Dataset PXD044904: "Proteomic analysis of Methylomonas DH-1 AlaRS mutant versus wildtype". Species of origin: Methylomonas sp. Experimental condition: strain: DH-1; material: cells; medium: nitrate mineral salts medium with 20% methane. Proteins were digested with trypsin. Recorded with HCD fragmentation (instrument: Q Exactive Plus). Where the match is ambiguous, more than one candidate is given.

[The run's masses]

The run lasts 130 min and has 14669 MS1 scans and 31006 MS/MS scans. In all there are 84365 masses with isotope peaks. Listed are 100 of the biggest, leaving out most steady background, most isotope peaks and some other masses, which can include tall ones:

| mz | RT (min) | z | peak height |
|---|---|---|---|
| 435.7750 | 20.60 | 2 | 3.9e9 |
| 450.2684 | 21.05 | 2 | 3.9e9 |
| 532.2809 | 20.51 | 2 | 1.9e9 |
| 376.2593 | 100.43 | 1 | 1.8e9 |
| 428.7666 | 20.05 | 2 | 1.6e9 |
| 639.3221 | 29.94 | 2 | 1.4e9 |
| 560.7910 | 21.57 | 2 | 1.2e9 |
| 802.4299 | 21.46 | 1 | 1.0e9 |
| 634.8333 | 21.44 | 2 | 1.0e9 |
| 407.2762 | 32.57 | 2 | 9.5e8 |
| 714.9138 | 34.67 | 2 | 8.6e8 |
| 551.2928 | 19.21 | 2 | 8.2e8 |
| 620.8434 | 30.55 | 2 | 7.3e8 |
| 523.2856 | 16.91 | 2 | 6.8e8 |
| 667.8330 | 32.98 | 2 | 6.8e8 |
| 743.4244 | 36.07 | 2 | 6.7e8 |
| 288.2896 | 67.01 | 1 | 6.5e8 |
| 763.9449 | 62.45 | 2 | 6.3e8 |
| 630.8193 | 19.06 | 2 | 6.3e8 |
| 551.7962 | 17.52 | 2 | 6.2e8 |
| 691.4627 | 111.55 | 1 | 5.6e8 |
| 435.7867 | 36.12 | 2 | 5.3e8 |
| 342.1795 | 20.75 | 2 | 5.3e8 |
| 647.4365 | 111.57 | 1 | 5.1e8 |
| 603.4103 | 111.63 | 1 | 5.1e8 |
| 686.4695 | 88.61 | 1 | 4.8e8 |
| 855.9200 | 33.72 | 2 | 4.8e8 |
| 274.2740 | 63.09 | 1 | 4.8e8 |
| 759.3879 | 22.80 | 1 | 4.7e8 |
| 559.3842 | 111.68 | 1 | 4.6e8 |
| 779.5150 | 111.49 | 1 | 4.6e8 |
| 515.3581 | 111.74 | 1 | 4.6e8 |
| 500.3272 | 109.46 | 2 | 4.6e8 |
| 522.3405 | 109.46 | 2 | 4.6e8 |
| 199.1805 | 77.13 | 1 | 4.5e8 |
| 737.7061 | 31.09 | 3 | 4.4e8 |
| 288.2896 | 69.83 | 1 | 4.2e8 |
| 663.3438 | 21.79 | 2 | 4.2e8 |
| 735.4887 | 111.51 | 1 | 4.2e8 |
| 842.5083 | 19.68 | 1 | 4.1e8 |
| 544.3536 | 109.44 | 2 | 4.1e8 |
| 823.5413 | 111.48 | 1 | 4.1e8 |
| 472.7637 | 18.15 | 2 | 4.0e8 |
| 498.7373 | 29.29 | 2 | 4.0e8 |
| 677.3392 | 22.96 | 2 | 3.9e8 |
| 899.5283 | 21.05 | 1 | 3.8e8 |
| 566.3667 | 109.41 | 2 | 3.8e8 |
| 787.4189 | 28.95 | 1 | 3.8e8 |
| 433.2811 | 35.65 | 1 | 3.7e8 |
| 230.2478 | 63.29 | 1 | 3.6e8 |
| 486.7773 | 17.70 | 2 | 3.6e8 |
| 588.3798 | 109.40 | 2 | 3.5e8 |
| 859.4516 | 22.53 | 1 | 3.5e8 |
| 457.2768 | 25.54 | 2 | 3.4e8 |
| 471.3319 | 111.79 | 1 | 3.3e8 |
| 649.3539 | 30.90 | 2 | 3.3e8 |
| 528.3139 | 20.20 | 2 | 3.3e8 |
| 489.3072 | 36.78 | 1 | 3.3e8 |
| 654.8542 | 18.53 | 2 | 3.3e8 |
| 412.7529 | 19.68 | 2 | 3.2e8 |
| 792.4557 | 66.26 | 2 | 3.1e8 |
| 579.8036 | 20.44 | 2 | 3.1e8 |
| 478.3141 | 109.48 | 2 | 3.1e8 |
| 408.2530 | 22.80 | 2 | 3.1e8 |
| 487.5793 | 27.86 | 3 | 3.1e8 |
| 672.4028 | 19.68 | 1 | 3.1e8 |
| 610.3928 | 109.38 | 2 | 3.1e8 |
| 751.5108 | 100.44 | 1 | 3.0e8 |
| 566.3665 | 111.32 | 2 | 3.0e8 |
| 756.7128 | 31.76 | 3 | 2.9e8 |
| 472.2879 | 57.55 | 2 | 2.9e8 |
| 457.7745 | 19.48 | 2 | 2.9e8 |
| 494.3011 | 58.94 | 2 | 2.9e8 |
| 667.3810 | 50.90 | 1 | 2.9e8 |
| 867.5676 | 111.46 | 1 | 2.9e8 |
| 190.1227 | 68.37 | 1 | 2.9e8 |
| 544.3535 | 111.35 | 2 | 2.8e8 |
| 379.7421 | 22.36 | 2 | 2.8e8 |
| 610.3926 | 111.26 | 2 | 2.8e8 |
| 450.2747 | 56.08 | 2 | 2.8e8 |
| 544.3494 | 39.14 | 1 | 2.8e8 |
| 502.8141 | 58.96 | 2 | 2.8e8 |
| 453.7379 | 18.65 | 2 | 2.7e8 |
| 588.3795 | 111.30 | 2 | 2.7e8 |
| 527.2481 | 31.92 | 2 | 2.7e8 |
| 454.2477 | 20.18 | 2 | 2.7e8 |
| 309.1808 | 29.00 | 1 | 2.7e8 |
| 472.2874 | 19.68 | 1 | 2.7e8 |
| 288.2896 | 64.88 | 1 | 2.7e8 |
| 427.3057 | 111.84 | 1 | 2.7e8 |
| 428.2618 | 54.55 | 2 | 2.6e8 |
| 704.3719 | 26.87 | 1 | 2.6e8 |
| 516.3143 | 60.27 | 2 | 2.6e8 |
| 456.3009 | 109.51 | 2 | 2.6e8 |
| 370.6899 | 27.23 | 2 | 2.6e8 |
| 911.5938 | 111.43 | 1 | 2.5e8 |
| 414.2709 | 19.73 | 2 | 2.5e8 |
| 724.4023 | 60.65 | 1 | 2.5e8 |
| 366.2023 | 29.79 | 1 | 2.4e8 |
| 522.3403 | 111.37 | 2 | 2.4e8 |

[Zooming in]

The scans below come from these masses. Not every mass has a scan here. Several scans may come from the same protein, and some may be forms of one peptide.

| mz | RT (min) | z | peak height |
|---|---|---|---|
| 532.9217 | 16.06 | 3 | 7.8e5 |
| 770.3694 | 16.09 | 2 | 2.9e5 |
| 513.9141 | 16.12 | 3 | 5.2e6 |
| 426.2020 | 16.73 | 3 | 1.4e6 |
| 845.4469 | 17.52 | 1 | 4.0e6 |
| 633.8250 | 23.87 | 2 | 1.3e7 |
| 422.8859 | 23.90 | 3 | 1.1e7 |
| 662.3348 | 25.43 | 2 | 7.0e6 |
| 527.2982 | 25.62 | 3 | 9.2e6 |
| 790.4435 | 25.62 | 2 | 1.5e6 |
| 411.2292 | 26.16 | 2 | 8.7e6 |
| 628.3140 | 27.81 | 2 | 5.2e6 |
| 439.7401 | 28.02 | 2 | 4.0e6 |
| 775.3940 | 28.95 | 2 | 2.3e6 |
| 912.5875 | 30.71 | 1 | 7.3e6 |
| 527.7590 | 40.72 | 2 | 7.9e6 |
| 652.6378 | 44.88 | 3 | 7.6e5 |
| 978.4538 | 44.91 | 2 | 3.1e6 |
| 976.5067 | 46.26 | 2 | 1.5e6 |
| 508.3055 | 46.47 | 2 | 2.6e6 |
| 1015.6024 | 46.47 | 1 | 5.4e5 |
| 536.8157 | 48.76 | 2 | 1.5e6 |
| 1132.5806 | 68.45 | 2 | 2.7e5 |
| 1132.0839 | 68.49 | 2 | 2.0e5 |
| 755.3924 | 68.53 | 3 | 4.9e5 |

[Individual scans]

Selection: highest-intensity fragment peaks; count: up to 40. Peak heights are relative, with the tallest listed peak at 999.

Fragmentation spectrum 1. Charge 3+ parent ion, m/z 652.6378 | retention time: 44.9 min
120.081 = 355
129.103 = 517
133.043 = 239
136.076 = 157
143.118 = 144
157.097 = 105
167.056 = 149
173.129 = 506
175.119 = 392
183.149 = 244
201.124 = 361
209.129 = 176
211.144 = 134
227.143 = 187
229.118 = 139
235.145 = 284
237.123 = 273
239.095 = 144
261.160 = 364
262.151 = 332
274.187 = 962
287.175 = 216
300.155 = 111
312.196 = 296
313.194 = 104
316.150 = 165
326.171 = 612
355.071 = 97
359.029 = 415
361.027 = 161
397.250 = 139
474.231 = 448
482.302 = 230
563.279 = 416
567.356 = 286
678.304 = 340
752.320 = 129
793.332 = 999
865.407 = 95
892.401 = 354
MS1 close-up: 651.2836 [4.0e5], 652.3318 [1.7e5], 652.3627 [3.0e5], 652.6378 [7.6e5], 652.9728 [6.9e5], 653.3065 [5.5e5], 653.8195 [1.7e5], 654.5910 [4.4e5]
What each peak is:
mz,ion
793.332,y7+
274.187,y2+
129.103,a2+
563.279,y5+
175.119,y1+
120.081,immonium F
892.401,y8+
678.304,y6+
133.043,immonium C(cam)
300.155,internal LAD
157.097,b2+
Candidate sequences: {"GVC[Carbamidomethyl]STFLADLVDDSSN[Deamidated]VR": "90%"}
From: assimilatory sulfite reductase (NADPH) (A1507_14295, A0A177NDS8, Methylomonas koyamae)

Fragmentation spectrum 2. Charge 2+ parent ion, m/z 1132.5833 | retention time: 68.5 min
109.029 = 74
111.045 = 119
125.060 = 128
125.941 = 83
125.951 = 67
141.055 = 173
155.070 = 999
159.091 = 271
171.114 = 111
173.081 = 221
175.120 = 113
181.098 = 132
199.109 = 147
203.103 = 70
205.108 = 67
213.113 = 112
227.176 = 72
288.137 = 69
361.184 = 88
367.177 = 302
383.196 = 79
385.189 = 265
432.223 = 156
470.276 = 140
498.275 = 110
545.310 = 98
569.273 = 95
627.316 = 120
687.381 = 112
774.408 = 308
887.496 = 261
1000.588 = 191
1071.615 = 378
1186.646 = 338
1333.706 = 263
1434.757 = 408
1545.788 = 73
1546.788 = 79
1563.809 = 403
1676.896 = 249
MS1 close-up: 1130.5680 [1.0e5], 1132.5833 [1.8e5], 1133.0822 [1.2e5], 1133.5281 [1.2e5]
What each peak is:
mz,ion
1434.757,y14+
1563.809,y15+
1071.615,y11+
1186.646,y12+
774.408,y8+
367.177,internal PTW-H2O
159.091,immonium W
385.189,internal PTW
1333.706,y13+
887.496,y9+
1676.896,y16+
1000.588,y10+
432.223,y4+
199.109,internal TP
181.098,internal TP-H2O
627.316,internal PTWIE
175.120,y1+
687.381,y7+
171.114,internal TP-CO
498.275,internal PTWI
545.310,y5+
569.273,b5-H2O+
361.184,y3+
1546.788,y15-NH3+
383.196,b4-H2O+
1545.788,y15-H2O+
227.176,internal LL
203.103,b2+
288.137,internal TW
Candidate sequences: {"TTPTWIETFDALLSAAIAGER via the M+1 peak": "99%"}
From: Zinc metalloprotease (A1507_14235, A0A177NBH8, Methylomonas koyamae)

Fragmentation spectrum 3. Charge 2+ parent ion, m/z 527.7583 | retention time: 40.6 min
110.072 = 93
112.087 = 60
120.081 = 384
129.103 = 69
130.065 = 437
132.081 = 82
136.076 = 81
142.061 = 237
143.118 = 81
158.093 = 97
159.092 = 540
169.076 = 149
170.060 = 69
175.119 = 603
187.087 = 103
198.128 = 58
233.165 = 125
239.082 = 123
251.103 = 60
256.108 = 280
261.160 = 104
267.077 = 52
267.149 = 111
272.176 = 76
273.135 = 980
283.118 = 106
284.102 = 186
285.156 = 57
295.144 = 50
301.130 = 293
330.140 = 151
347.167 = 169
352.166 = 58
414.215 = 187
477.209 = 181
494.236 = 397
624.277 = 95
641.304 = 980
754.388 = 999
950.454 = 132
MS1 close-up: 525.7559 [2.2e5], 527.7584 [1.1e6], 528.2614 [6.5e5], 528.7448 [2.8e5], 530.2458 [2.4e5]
What each peak is:
mz,ion
754.388,y6+
273.135,a2+
641.304,y5+
175.119,y1+
159.092,immonium W
494.236,y4+
120.081,immonium F
301.130,b2+
414.215,b3+
284.102,b2-NH3+
477.209,y4-NH3+
347.167,y3+
330.140,y3-NH3+
233.165,internal LF-CO
267.149,internal FF-CO
283.118,b2-H2O+
261.160,internal LF
158.093,y1-NH3+
624.277,y5-NH3+
112.087,immonium R-NH3
352.166,internal FFG
295.144,internal FF
Candidate sequences: {"NWLFFGDR": "99%"}
From: assimilatory sulfite reductase (NADPH) (A1507_14295, A0A177NDS8, Methylomonas koyamae)

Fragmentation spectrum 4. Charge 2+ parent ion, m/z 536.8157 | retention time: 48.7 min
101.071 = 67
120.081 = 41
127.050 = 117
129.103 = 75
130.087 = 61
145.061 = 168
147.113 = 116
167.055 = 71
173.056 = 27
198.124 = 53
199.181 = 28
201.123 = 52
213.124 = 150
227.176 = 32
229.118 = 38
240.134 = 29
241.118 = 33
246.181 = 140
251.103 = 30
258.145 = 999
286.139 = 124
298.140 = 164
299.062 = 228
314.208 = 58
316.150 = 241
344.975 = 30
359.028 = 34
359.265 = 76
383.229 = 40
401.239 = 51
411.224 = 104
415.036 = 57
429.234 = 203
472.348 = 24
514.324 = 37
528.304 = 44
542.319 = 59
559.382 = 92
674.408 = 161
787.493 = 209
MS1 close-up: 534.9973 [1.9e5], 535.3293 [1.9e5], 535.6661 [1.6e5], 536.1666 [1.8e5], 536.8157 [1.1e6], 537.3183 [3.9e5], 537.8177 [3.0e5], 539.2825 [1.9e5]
What each peak is:
mz,ion
258.145,a2+
316.150,internal LDS
787.493,y7+
429.234,internal LLDS
145.061,a1+
298.140,internal LDS-H2O
674.408,y6+
246.181,y2+
286.139,b2+
147.113,y1+
559.382,y5+
359.265,y3+
129.103,y1-H2O+
130.087,y1-NH3+
314.208,internal SLL
201.123,internal SL
528.304,p-NH3++
229.118,internal LD
227.176,internal LL
199.181,internal LL-CO
173.056,b1+
472.348,y4+
Candidate sequences: {"[Carbamidomethyl]-DLLDSLLVK": "80%", "D[Carbamidomethyl]LLDSLLVK": "5%"}
Localization is not certain.
From: Zinc metalloprotease (A1507_14235, A0A177NBH8, Methylomonas koyamae)

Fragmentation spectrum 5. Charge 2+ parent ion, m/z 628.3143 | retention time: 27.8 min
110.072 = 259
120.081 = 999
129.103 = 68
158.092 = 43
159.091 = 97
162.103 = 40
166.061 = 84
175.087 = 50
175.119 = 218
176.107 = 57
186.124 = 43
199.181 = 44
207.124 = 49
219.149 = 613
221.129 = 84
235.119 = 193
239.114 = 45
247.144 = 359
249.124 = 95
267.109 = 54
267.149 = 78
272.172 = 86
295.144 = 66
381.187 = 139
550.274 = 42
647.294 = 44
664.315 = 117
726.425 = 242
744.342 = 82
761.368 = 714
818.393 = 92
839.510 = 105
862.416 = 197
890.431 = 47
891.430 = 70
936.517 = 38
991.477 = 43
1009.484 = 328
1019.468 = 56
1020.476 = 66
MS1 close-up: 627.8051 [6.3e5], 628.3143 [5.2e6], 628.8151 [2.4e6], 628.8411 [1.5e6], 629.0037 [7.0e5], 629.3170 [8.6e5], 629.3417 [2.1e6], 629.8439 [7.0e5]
What each peak is:
mz,ion
120.081,immonium F
761.368,y6+
219.149,a2+
247.144,b2+
1009.484,y8+
175.119,y1+
862.416,y7+
381.187,y6++
664.315,y5+
249.124,internal FT
221.129,internal FT-CO
744.342,y6-NH3+
267.149,internal FF-CO
295.144,internal FF
647.294,y5-NH3+
991.477,y8-H2O+
158.092,y1-NH3+
550.274,y4+
Candidate sequences: {"VFFTPNNNFR": "99%"}
From: assimilatory sulfite reductase (NADPH) (A1507_14295, A0A177NDS8, Methylomonas koyamae)

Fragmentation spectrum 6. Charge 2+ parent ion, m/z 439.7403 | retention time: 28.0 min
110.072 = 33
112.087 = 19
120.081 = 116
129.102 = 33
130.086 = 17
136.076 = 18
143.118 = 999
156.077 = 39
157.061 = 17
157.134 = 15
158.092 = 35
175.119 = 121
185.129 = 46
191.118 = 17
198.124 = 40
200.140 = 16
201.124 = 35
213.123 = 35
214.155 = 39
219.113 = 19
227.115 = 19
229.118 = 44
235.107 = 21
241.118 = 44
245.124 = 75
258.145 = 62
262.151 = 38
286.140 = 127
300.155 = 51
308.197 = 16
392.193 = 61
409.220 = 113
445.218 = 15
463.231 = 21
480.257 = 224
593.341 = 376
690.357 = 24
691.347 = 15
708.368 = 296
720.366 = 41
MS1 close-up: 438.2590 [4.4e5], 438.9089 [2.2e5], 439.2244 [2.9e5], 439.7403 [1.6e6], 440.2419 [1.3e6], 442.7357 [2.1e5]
What each peak is:
mz,ion
143.118,a1+
593.341,y5+
708.368,y6+
480.257,y4+
286.140,b2+
175.119,y1+
120.081,immonium F
409.220,y3+
245.124,y2-NH3+
258.145,a2+
392.193,y3-NH3+
300.155,internal DLA
185.129,internal LA
229.118,internal DL
262.151,y2+
201.124,internal DL-CO
158.092,y1-NH3+
690.357,y6-H2O+
235.107,internal FS
463.231,y4-NH3+
219.113,internal AF
112.087,immonium R-NH3
191.118,internal AF-CO
691.347,y6-NH3+
157.134,internal LA-CO
Candidate sequences: {"[Carbamidomethyl]-LDLAFSR": "85%", "something unlisted": "15%"}
From: assimilatory sulfite reductase (NADPH) (A1507_14295, A0A177NDS8, Methylomonas koyamae)

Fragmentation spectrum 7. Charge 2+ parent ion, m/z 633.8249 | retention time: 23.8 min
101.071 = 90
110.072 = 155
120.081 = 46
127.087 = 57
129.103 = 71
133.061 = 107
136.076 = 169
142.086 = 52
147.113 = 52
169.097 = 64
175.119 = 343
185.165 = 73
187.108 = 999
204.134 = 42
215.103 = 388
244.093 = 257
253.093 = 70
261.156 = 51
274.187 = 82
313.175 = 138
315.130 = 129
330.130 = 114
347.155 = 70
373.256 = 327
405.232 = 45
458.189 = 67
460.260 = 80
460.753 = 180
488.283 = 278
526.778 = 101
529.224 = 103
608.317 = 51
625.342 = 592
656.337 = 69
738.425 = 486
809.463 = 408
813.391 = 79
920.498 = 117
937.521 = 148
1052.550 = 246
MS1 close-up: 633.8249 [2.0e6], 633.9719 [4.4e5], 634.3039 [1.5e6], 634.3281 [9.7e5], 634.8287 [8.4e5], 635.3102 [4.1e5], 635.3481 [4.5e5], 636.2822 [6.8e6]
What each peak is:
mz,ion
187.108,a2+
625.342,y5+
738.425,y6+
809.463,y7+
215.103,b2+
175.119,y1+
373.256,y3+
488.283,y4+
244.093,internal DQ
1052.550,y9+
460.753,y8-NH3++
110.072,immonium H
937.521,y8+
313.175,y5++
315.130,internal DQA
920.498,y8-NH3+
330.130,b3+
529.224,b5+
526.778,y9++
101.071,immonium Q
274.187,y2+
460.260,y8-H2O++
253.093,internal HD
458.189,b4+
608.317,y5-NH3+
405.232,y7++
Candidate sequences: {"DVDQALHDVVR": "99%"}
From: assimilatory sulfite reductase (NADPH) (A1507_14295, A0A177NDS8, Methylomonas koyamae)

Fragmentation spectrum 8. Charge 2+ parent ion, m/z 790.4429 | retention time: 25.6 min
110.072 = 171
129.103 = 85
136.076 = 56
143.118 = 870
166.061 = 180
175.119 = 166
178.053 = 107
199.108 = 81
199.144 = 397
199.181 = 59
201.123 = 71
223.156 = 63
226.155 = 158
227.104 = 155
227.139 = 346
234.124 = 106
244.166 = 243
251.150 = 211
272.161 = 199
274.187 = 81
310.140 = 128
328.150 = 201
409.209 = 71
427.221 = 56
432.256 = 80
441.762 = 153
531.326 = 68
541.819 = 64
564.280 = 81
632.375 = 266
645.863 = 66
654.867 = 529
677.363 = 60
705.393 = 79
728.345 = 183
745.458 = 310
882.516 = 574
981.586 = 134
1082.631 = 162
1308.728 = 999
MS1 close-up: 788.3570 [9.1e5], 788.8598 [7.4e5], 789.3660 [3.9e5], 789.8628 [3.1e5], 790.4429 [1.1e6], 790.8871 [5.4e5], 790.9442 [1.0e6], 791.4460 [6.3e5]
What each peak is:
mz,ion
1308.728,y12+
143.118,a1+
882.516,y8+
654.867,y12++
745.458,y7+
632.375,y6+
244.166,a2+
251.150,internal HL
328.150,internal TPE
272.161,b2+
110.072,immonium H
175.119,y1+
1082.631,y10+
227.104,internal PE
441.762,y8++
981.586,y9+
310.140,internal TPE-H2O
274.187,y2+
564.280,internal PETVH
199.108,internal TP
432.256,y4+
705.393,y13++
201.123,internal TV
531.326,y5+
645.863,y12-H2O++
541.819,y10++
223.156,internal HL-CO
677.363,internal PETVHL
427.221,internal PETV
Candidate sequences: {"[Carbamidomethyl]-LTPETVHLTVASVR": "85%", "something unlisted": "15%"}
From: assimilatory sulfite reductase (NADPH) (A1507_14295, A0A177NDS8, Methylomonas koyamae)

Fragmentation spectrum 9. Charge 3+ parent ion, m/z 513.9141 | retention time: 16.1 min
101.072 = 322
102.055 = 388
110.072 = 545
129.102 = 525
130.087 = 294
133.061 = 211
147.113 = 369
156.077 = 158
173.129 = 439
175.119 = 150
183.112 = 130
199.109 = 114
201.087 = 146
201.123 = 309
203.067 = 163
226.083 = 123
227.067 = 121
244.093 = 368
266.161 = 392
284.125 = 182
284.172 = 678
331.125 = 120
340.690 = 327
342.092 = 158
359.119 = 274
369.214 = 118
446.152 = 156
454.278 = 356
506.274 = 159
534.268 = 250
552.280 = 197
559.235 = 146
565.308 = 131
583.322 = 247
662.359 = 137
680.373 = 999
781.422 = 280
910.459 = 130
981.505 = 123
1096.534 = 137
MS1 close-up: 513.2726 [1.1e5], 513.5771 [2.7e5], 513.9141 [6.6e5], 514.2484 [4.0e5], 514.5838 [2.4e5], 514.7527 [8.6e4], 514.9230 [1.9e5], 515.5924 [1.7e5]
What each peak is:
mz,ion
680.373,y6+
284.172,y2+
110.072,immonium H
129.102,y1-H2O+
173.129,a2+
266.161,y2-H2O+
102.055,immonium E
147.113,y1+
244.093,internal DQ
454.278,y4+
340.690,y6++
101.072,immonium Q
201.123,b2+
130.087,y1-NH3+
781.422,y7+
359.119,internal DQD
534.268,internal PEGLH
583.322,y5+
284.125,internal PEG
203.067,internal SD
446.152,internal SDQD
201.087,internal AE
559.235,b5+
1096.534,y10+
662.359,y6-H2O+
565.308,y5-H2O+
183.112,b2-H2O+
910.459,y8+
981.505,y9+
331.125,internal SDQ
199.109,internal TP
Candidate sequences: {"LSDQDAETPEGLHK": "99%"}
From: Zinc metalloprotease (A1507_14235, A0A177NBH8, Methylomonas koyamae)

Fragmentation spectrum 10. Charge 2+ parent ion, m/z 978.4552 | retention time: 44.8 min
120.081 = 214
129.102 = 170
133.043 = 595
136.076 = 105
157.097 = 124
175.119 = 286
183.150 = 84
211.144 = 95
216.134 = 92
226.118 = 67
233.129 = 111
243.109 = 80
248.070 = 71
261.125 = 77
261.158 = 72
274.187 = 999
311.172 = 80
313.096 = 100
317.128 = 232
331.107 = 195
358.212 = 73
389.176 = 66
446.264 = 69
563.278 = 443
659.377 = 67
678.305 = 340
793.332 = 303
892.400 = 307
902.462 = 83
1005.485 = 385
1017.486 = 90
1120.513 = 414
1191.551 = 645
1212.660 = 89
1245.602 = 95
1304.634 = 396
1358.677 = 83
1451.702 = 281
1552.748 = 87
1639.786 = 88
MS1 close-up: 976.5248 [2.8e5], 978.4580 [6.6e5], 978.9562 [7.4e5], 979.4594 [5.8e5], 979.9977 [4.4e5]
The same neutral mass as scan 1, at another charge and at about the same time. The peaks in common include scan 1's b2+, y1+, y2+, y5+, y6+, y7+ and y8+.
What each peak is:
mz,ion
274.187,y2+
1191.551,y11+
133.043,immonium C(cam)
563.278,y5+
1120.513,y10+
1304.634,y12+
1005.485,y9+
678.305,y6+
892.400,y8+
793.332,y7+
175.119,y1+
1451.702,y13+
317.128,b3+
120.081,immonium F
129.102,a2+
157.097,b2+
1639.786,y15+
1552.748,y14+
261.158,internal FL
248.070,internal C[Carbamidomethyl]S
Candidate sequences: {"GVC[Carbamidomethyl]STFLADLVDDSSN[Deamidated]VR": "99%"}
From: assimilatory sulfite reductase (NADPH) (A1507_14295, A0A177NDS8, Methylomonas koyamae)

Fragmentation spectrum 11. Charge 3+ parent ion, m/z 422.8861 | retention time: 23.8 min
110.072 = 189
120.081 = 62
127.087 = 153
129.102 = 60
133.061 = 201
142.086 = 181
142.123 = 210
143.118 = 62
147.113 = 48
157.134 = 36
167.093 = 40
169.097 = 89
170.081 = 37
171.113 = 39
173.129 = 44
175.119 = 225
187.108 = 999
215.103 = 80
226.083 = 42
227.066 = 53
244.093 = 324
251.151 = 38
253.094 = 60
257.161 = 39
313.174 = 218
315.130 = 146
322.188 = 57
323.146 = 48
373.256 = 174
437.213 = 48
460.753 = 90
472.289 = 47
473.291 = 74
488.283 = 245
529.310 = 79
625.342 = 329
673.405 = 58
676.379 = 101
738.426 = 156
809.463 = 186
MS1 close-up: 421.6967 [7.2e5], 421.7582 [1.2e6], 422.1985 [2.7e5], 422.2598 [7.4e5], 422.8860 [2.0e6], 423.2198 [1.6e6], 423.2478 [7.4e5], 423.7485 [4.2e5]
The same neutral mass as scan 7, in a different charge state and at about the same time. The peaks in common include scan 7's b2+, y1+, y3+, y4+, y5+, y5++, y6+ and y7+.
What each peak is:
mz,ion
187.108,a2+
625.342,y5+
244.093,internal DQ
488.283,y4+
175.119,y1+
313.174,y5++
110.072,immonium H
809.463,y7+
373.256,y3+
738.426,y6+
315.130,internal DQA
460.753,y8-NH3++
215.103,b2+
253.094,internal HD
322.188,internal ALH
437.213,internal ALHD
257.161,y2-NH3+
251.151,internal LH
Candidate sequences: {"DVDQALHDVVR": "99%"}
From: assimilatory sulfite reductase (NADPH) (A1507_14295, A0A177NDS8, Methylomonas koyamae)

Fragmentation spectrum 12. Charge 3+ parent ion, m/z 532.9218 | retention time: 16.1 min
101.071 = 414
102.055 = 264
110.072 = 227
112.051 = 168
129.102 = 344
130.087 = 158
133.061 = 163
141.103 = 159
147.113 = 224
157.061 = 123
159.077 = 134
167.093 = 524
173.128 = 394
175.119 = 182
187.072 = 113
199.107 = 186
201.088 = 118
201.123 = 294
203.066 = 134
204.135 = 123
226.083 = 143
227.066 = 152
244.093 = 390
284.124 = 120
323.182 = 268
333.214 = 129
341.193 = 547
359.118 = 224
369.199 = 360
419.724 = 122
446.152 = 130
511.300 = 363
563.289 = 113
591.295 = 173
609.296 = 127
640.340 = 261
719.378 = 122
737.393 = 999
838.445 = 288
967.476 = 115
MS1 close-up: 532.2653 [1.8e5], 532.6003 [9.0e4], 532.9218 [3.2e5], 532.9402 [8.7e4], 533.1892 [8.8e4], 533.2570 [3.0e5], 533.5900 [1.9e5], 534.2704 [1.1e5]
Compared with scan 9, the neutral mass is about 57.02 Da heavier. Recurring here: scan 9's b2+ and y1+. Shifted by that mass, divided by the ion's charge: that scan's y2+ to 341.193, y4+ to 511.300, y5+ to 640.340, y6+ to 737.393, y6++ to 369.199.
What each peak is:
mz,ion
737.393,y6+
341.193,y2+
101.071,immonium Q
173.128,a2+
244.093,internal DQ
511.300,y4+
369.199,y6++
129.102,y1-H2O+
201.123,b2+
838.445,y7+
323.182,y2-H2O+
102.055,immonium E
640.340,y5+
110.072,immonium H
147.113,y1+
359.118,internal DQD
199.107,internal TP
130.087,y1-NH3+
159.077,internal DA-CO
203.066,internal SD
446.152,internal SDQD
719.378,y6-H2O+
419.724,y7++
284.124,internal PEG
201.088,internal AE
967.476,y8+
187.072,internal DA
Candidate sequences: {"LSDQDAETPEGLH[Carbamidomethyl]K": "75%", "something unlisted": "25%"}
From: Zinc metalloprotease (A1507_14235, A0A177NBH8, Methylomonas koyamae), if the peptide is right

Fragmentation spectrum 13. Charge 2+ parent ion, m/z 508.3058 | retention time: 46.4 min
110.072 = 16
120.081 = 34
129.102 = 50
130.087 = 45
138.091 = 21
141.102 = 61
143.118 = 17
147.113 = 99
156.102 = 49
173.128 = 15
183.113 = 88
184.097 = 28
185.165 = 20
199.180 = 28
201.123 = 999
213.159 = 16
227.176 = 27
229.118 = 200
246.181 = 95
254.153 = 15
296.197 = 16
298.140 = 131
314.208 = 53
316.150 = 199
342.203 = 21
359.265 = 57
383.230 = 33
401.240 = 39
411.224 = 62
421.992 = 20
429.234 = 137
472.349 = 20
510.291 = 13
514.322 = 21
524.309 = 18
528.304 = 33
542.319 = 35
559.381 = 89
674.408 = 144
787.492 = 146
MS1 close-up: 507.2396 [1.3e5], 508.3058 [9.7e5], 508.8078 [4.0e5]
What each peak is:
mz,ion
201.123,a2+
229.118,b2+
316.150,internal LDS
787.492,y7+
674.408,y6+
429.234,internal LLDS
298.140,internal LDS-H2O
147.113,y1+
246.181,y2+
559.381,y5+
359.265,y3+
314.208,a3+
129.102,y1-H2O+
130.087,y1-NH3+
199.180,internal LL-CO
227.176,internal LL
342.203,b3+
185.165,internal LV-CO
472.349,y4+
213.159,internal LV
Candidate sequences: {"DLLDSLLVK": "99%"}
From: Zinc metalloprotease (A1507_14235, A0A177NBH8, Methylomonas koyamae)

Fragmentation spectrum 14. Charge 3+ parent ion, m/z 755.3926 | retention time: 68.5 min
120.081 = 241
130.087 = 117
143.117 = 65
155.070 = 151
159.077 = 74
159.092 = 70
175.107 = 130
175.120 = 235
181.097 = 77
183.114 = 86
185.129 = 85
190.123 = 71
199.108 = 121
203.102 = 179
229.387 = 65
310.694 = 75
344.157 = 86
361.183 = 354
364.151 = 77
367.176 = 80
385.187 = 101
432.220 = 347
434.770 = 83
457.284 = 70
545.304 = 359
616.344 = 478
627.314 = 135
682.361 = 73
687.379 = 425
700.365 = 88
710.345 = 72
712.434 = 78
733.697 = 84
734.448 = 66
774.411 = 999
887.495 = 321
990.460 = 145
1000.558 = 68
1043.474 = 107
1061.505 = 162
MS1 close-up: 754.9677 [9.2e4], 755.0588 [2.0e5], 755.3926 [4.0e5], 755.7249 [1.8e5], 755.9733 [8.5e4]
What each peak is:
mz,ion
774.411,y8+
616.344,y6+
687.379,y7+
545.304,y5+
361.183,y3+
432.220,y4+
887.495,y9+
120.081,immonium F
175.120,y1+
203.102,b2+
627.314,internal PTWIE
175.107,a2+
199.108,internal TP
385.187,internal PTW
700.365,b6+
344.157,y3-NH3+
185.129,internal AL
367.176,internal PTW-H2O
364.151,internal TFD
181.097,y3++
159.077,internal SA
682.361,b6-H2O+
159.092,immonium W
Candidate sequences: {"TTPTWIETFDALLSAAIAGER via the M+1 peak": "99%"}
From: Zinc metalloprotease (A1507_14235, A0A177NBH8, Methylomonas koyamae)

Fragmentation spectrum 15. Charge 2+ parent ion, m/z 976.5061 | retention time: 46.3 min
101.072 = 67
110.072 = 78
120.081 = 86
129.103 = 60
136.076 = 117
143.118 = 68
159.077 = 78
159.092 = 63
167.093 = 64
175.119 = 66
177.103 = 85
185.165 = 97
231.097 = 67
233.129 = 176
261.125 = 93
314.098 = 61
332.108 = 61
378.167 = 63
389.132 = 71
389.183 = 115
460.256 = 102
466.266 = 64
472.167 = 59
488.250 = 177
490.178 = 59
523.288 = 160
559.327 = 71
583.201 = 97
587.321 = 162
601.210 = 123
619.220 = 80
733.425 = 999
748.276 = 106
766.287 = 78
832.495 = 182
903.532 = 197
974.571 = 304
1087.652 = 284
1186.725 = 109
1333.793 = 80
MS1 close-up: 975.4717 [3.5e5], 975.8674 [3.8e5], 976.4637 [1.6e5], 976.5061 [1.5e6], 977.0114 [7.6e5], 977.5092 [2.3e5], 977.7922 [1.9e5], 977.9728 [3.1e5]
What each peak is:
mz,ion
733.425,y7+
974.571,y10+
1087.652,y11+
903.532,y9+
832.495,y8+
488.250,internal PLGGY
587.321,internal PLGGYV
523.288,y5+
601.210,b6-H2O+
136.076,immonium Y
1186.725,y12+
748.276,b7-H2O+
120.081,immonium F
1333.793,y13+
619.220,b6+
159.077,b2+
766.287,b7+
389.132,b4+
231.097,internal TE
466.266,y4+
378.167,internal TEF
314.098,internal DDT-H2O
332.108,internal DDT
129.103,y1-H2O+
490.178,b5+
472.167,b5-H2O+
Candidate sequences: {"SADDTEFVIAAVPLGGYVK": "99%"}
From: Zinc metalloprotease (A1507_14235, A0A177NBH8, Methylomonas koyamae)

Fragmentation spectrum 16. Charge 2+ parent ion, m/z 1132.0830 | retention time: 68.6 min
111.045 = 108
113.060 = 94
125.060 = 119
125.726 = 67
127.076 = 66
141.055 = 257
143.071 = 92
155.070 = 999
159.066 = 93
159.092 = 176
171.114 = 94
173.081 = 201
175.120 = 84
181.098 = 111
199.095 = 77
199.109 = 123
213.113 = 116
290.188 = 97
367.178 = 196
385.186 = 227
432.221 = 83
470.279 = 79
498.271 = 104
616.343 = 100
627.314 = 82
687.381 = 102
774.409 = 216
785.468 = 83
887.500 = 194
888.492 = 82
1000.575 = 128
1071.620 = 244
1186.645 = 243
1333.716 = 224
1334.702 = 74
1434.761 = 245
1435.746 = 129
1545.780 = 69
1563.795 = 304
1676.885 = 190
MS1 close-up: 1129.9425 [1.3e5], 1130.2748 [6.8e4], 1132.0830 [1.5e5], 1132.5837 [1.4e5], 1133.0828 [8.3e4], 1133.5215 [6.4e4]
What each peak is:
mz,ion
1563.795,y15+
1434.761,y14+
1071.620,y11+
1186.645,y12+
385.186,internal PTW
1333.716,y13+
774.409,y8+
367.178,internal PTW-H2O
887.500,y9+
1676.885,y16+
159.092,immonium W
1000.575,y10+
199.109,internal TP
181.098,internal TP-H2O
498.271,internal PTWI
687.381,y7+
616.343,y6+
171.114,internal TP-CO
175.120,y1+
432.221,y4+
627.314,internal PTWIE
1545.780,y15-H2O+
Candidate sequences: {"TTPTWIETFDALLSAAIAGER": "99%"}
From: Zinc metalloprotease (A1507_14235, A0A177NBH8, Methylomonas koyamae)

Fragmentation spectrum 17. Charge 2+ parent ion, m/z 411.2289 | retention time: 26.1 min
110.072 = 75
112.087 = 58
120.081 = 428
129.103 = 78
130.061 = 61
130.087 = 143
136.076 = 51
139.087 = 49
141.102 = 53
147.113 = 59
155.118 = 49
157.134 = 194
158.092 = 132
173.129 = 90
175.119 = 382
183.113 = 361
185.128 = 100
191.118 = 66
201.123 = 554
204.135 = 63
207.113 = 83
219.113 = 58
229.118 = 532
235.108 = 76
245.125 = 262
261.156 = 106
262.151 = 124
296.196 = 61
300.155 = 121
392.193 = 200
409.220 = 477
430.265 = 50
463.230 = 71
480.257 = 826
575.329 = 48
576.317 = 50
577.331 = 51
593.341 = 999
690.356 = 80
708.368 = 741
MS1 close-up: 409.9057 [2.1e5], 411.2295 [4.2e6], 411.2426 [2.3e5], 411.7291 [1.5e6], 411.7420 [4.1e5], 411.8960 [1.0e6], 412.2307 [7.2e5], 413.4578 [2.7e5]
Relative to scan 6, the neutral mass is about 57.02 Da lighter. Recurring here: that scan's y1+, y2+, y3+, y4+, y5+ and y6+. Shifted by that mass: scan 6's b2+ to 229.118.
What each peak is:
mz,ion
593.341,y5+
480.257,y4+
708.368,y6+
201.123,a2+
229.118,b2+
409.220,y3+
120.081,immonium F
175.119,y1+
245.125,y2-NH3+
392.193,y3-NH3+
157.134,internal LA-CO
158.092,y1-NH3+
262.151,y2+
300.155,internal DLA
185.128,internal LA
207.113,internal FS-CO
690.356,y6-H2O+
235.108,internal FS
463.230,y4-NH3+
191.118,internal AF-CO
112.087,immonium R-NH3
219.113,internal AF
576.317,y5-NH3+
575.329,y5-H2O+
Candidate sequences: {"LDLAFSR": "99%"}
From: assimilatory sulfite reductase (NADPH) (A1507_14295, A0A177NDS8, Methylomonas koyamae)

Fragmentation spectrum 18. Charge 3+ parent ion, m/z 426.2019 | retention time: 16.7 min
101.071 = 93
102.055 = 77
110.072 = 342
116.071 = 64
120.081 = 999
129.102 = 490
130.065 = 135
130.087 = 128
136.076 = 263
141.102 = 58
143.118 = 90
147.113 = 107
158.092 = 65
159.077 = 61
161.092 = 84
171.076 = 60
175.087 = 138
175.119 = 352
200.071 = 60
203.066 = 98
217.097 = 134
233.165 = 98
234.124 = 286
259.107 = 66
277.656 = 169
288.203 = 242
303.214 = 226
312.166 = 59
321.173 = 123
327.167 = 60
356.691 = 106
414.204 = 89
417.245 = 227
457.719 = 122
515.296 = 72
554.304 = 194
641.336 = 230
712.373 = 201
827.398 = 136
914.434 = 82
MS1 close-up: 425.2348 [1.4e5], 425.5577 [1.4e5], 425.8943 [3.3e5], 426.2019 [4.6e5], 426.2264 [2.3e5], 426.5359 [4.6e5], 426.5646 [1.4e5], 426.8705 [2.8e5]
What each peak is:
mz,ion
120.081,immonium F
175.119,y1+
110.072,immonium H
234.124,a2+
288.203,y2+
641.336,y5+
417.245,y3+
712.373,y6+
554.304,y4+
277.656,y4++
827.398,y7+
321.173,y5++
457.719,y8++
356.691,y6++
203.066,internal SD
414.204,y7++
914.434,y8+
102.055,immonium E
158.092,y1-NH3+
159.077,internal AS
312.166,y5-H2O++
Candidate sequences: {"NFTSDASHELR": "99%"}
From: histidine kinase (A1353_16305, A0A177M9Y3, Methylomonas methanica)

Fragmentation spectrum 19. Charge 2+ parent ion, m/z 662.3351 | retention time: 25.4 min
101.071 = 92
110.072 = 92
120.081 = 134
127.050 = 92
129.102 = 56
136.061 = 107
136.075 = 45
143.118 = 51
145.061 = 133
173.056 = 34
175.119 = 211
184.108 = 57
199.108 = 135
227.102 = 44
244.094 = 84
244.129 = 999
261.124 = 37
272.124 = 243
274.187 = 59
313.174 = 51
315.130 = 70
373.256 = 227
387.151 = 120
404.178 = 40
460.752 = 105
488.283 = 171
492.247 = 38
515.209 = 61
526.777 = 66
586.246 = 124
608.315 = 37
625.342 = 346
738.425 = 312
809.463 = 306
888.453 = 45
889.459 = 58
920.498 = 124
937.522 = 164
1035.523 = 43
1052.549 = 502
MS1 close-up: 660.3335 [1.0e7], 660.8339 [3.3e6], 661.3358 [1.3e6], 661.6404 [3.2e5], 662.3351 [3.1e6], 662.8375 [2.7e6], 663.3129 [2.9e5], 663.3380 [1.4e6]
Compared with scan 11, this peptide measures about 57.02 Da heavier. Shared peaks include that scan's y1+, y3+, y4+, y5+, y5++, y6+ and y7+. Moved by the same mass: scan 11's b2+ to 272.124.
What each peak is:
mz,ion
244.129,a2+
1052.549,y9+
625.342,y5+
738.425,y6+
809.463,y7+
272.124,b2+
373.256,y3+
175.119,y1+
488.283,y4+
937.522,y8+
145.061,a1+
586.246,b5+
920.498,y8-NH3+
387.151,b3+
460.752,y8-NH3++
110.072,immonium H
101.071,immonium Q
244.094,internal DQ
315.130,internal DQA
526.777,y9++
515.209,b4+
274.187,y2+
313.174,y5++
1035.523,y9-NH3+
608.315,y5-NH3+
173.056,b1+
Candidate sequences: {"[Carbamidomethyl]-DVDQALHDVVR": "85%", "something unlisted": "15%"}
From: assimilatory sulfite reductase (NADPH) (A1507_14295, A0A177NDS8, Methylomonas koyamae)

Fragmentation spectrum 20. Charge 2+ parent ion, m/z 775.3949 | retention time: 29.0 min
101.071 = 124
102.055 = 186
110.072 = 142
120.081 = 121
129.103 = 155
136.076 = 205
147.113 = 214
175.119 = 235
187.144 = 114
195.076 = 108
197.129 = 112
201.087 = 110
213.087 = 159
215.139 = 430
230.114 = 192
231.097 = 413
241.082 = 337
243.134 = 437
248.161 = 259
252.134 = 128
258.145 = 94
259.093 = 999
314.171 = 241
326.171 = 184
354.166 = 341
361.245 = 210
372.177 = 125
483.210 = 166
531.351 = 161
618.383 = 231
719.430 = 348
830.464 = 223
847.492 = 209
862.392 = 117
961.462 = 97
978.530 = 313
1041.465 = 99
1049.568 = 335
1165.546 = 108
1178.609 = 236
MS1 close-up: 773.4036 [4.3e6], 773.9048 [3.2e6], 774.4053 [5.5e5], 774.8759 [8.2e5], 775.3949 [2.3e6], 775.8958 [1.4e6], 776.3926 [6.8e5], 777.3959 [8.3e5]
What each peak is:
mz,ion
259.093,b2+
243.134,internal EI
215.139,internal LT
231.097,a2+
719.430,y7+
354.166,b3-H2O+
241.082,b2-H2O+
1049.568,y10+
978.530,y9+
248.161,y2+
314.171,internal IEA
1178.609,y11+
618.383,y6+
830.464,y8-NH3+
147.113,y1+
361.245,y3+
847.492,y8+
230.114,internal QT
102.055,a1+
483.210,b4-H2O+
531.351,y5+
129.103,y1-H2O+
372.177,b3+
101.071,immonium Q
187.144,internal LT-CO
197.129,internal LT-H2O
201.087,internal EA
258.145,internal SGL
Candidate sequences: {"EEIEAMQTSGLLTK": "99%"}
From: assimilatory sulfite reductase (NADPH) (A1507_14295, A0A177NDS8, Methylomonas koyamae)

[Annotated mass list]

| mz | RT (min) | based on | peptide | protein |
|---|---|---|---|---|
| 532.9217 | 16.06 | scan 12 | LSDQDAETPEGLH[Carbamidomethyl]K (uncertain) | Zinc metalloprotease (A0A177NBH8), if the peptide is right |
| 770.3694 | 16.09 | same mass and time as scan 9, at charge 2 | LSDQDAETPEGLHK | Zinc metalloprotease (A0A177NBH8) |
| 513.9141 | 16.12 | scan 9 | LSDQDAETPEGLHK | Zinc metalloprotease (A0A177NBH8) |
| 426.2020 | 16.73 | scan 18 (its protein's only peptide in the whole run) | NFTSDASHELR | histidine kinase (A0A177M9Y3) (rests on one peptide) |
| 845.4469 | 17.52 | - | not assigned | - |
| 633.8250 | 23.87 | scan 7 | DVDQALHDVVR | assimilatory sulfite reductase (NADPH) (A0A177NDS8) |
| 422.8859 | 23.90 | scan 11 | DVDQALHDVVR | assimilatory sulfite reductase (NADPH) (A0A177NDS8) |
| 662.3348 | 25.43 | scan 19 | [Carbamidomethyl]-DVDQALHDVVR | assimilatory sulfite reductase (NADPH) (A0A177NDS8) |
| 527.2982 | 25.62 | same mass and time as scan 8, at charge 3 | [Carbamidomethyl]-LTPETVHLTVASVR | assimilatory sulfite reductase (NADPH) (A0A177NDS8) |
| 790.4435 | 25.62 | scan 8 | [Carbamidomethyl]-LTPETVHLTVASVR | assimilatory sulfite reductase (NADPH) (A0A177NDS8) |
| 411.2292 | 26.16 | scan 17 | LDLAFSR | assimilatory sulfite reductase (NADPH) (A0A177NDS8) |
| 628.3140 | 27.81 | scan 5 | VFFTPNNNFR | assimilatory sulfite reductase (NADPH) (A0A177NDS8) |
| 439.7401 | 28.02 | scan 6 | [Carbamidomethyl]-LDLAFSR | assimilatory sulfite reductase (NADPH) (A0A177NDS8) |
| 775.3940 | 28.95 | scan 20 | EEIEAMQTSGLLTK | assimilatory sulfite reductase (NADPH) (A0A177NDS8) |
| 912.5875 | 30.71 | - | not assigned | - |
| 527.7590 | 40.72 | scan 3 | NWLFFGDR | assimilatory sulfite reductase (NADPH) (A0A177NDS8) |
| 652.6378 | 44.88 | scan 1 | GVC[Carbamidomethyl]STFLADLVDDSSN[Deamidated]VR | assimilatory sulfite reductase (NADPH) (A0A177NDS8) |
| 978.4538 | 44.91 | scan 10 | GVC[Carbamidomethyl]STFLADLVDDSSN[Deamidated]VR | assimilatory sulfite reductase (NADPH) (A0A177NDS8) |
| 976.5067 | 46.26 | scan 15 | SADDTEFVIAAVPLGGYVK | Zinc metalloprotease (A0A177NBH8) |
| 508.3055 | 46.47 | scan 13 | DLLDSLLVK | Zinc metalloprotease (A0A177NBH8) |
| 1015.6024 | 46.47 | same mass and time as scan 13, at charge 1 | DLLDSLLVK | Zinc metalloprotease (A0A177NBH8) |
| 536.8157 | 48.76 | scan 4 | [Carbamidomethyl]-DLLDSLLVK (site uncertain) | Zinc metalloprotease (A0A177NBH8) |
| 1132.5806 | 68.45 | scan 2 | TTPTWIETFDALLSAAIAGER via the M+1 peak | Zinc metalloprotease (A0A177NBH8) |
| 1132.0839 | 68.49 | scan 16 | TTPTWIETFDALLSAAIAGER | Zinc metalloprotease (A0A177NBH8) |
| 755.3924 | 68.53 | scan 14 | TTPTWIETFDALLSAAIAGER via the M+1 peak | Zinc metalloprotease (A0A177NBH8) |

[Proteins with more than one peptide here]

- Scans 1, 3, 5, 6, 7, 8, 10, 11, 17, 19 and 20: 7 peptides of assimilatory sulfite reductase (NADPH) (A1507_14295, A0A177NDS8, Methylomonas koyamae). These scans cover residues 377-390, 400-427, 464-471, 481-501 and 542-552 of its 580 residues.
- Scans 2, 4, 9, 13, 14, 15 and 16: 4 peptides of Zinc metalloprotease (A1507_14235, A0A177NBH8, Methylomonas koyamae). These scans cover residues 53-71, 158-178, 198-211 and 312-320 of its 454 residues. Scan 12 may belong here too.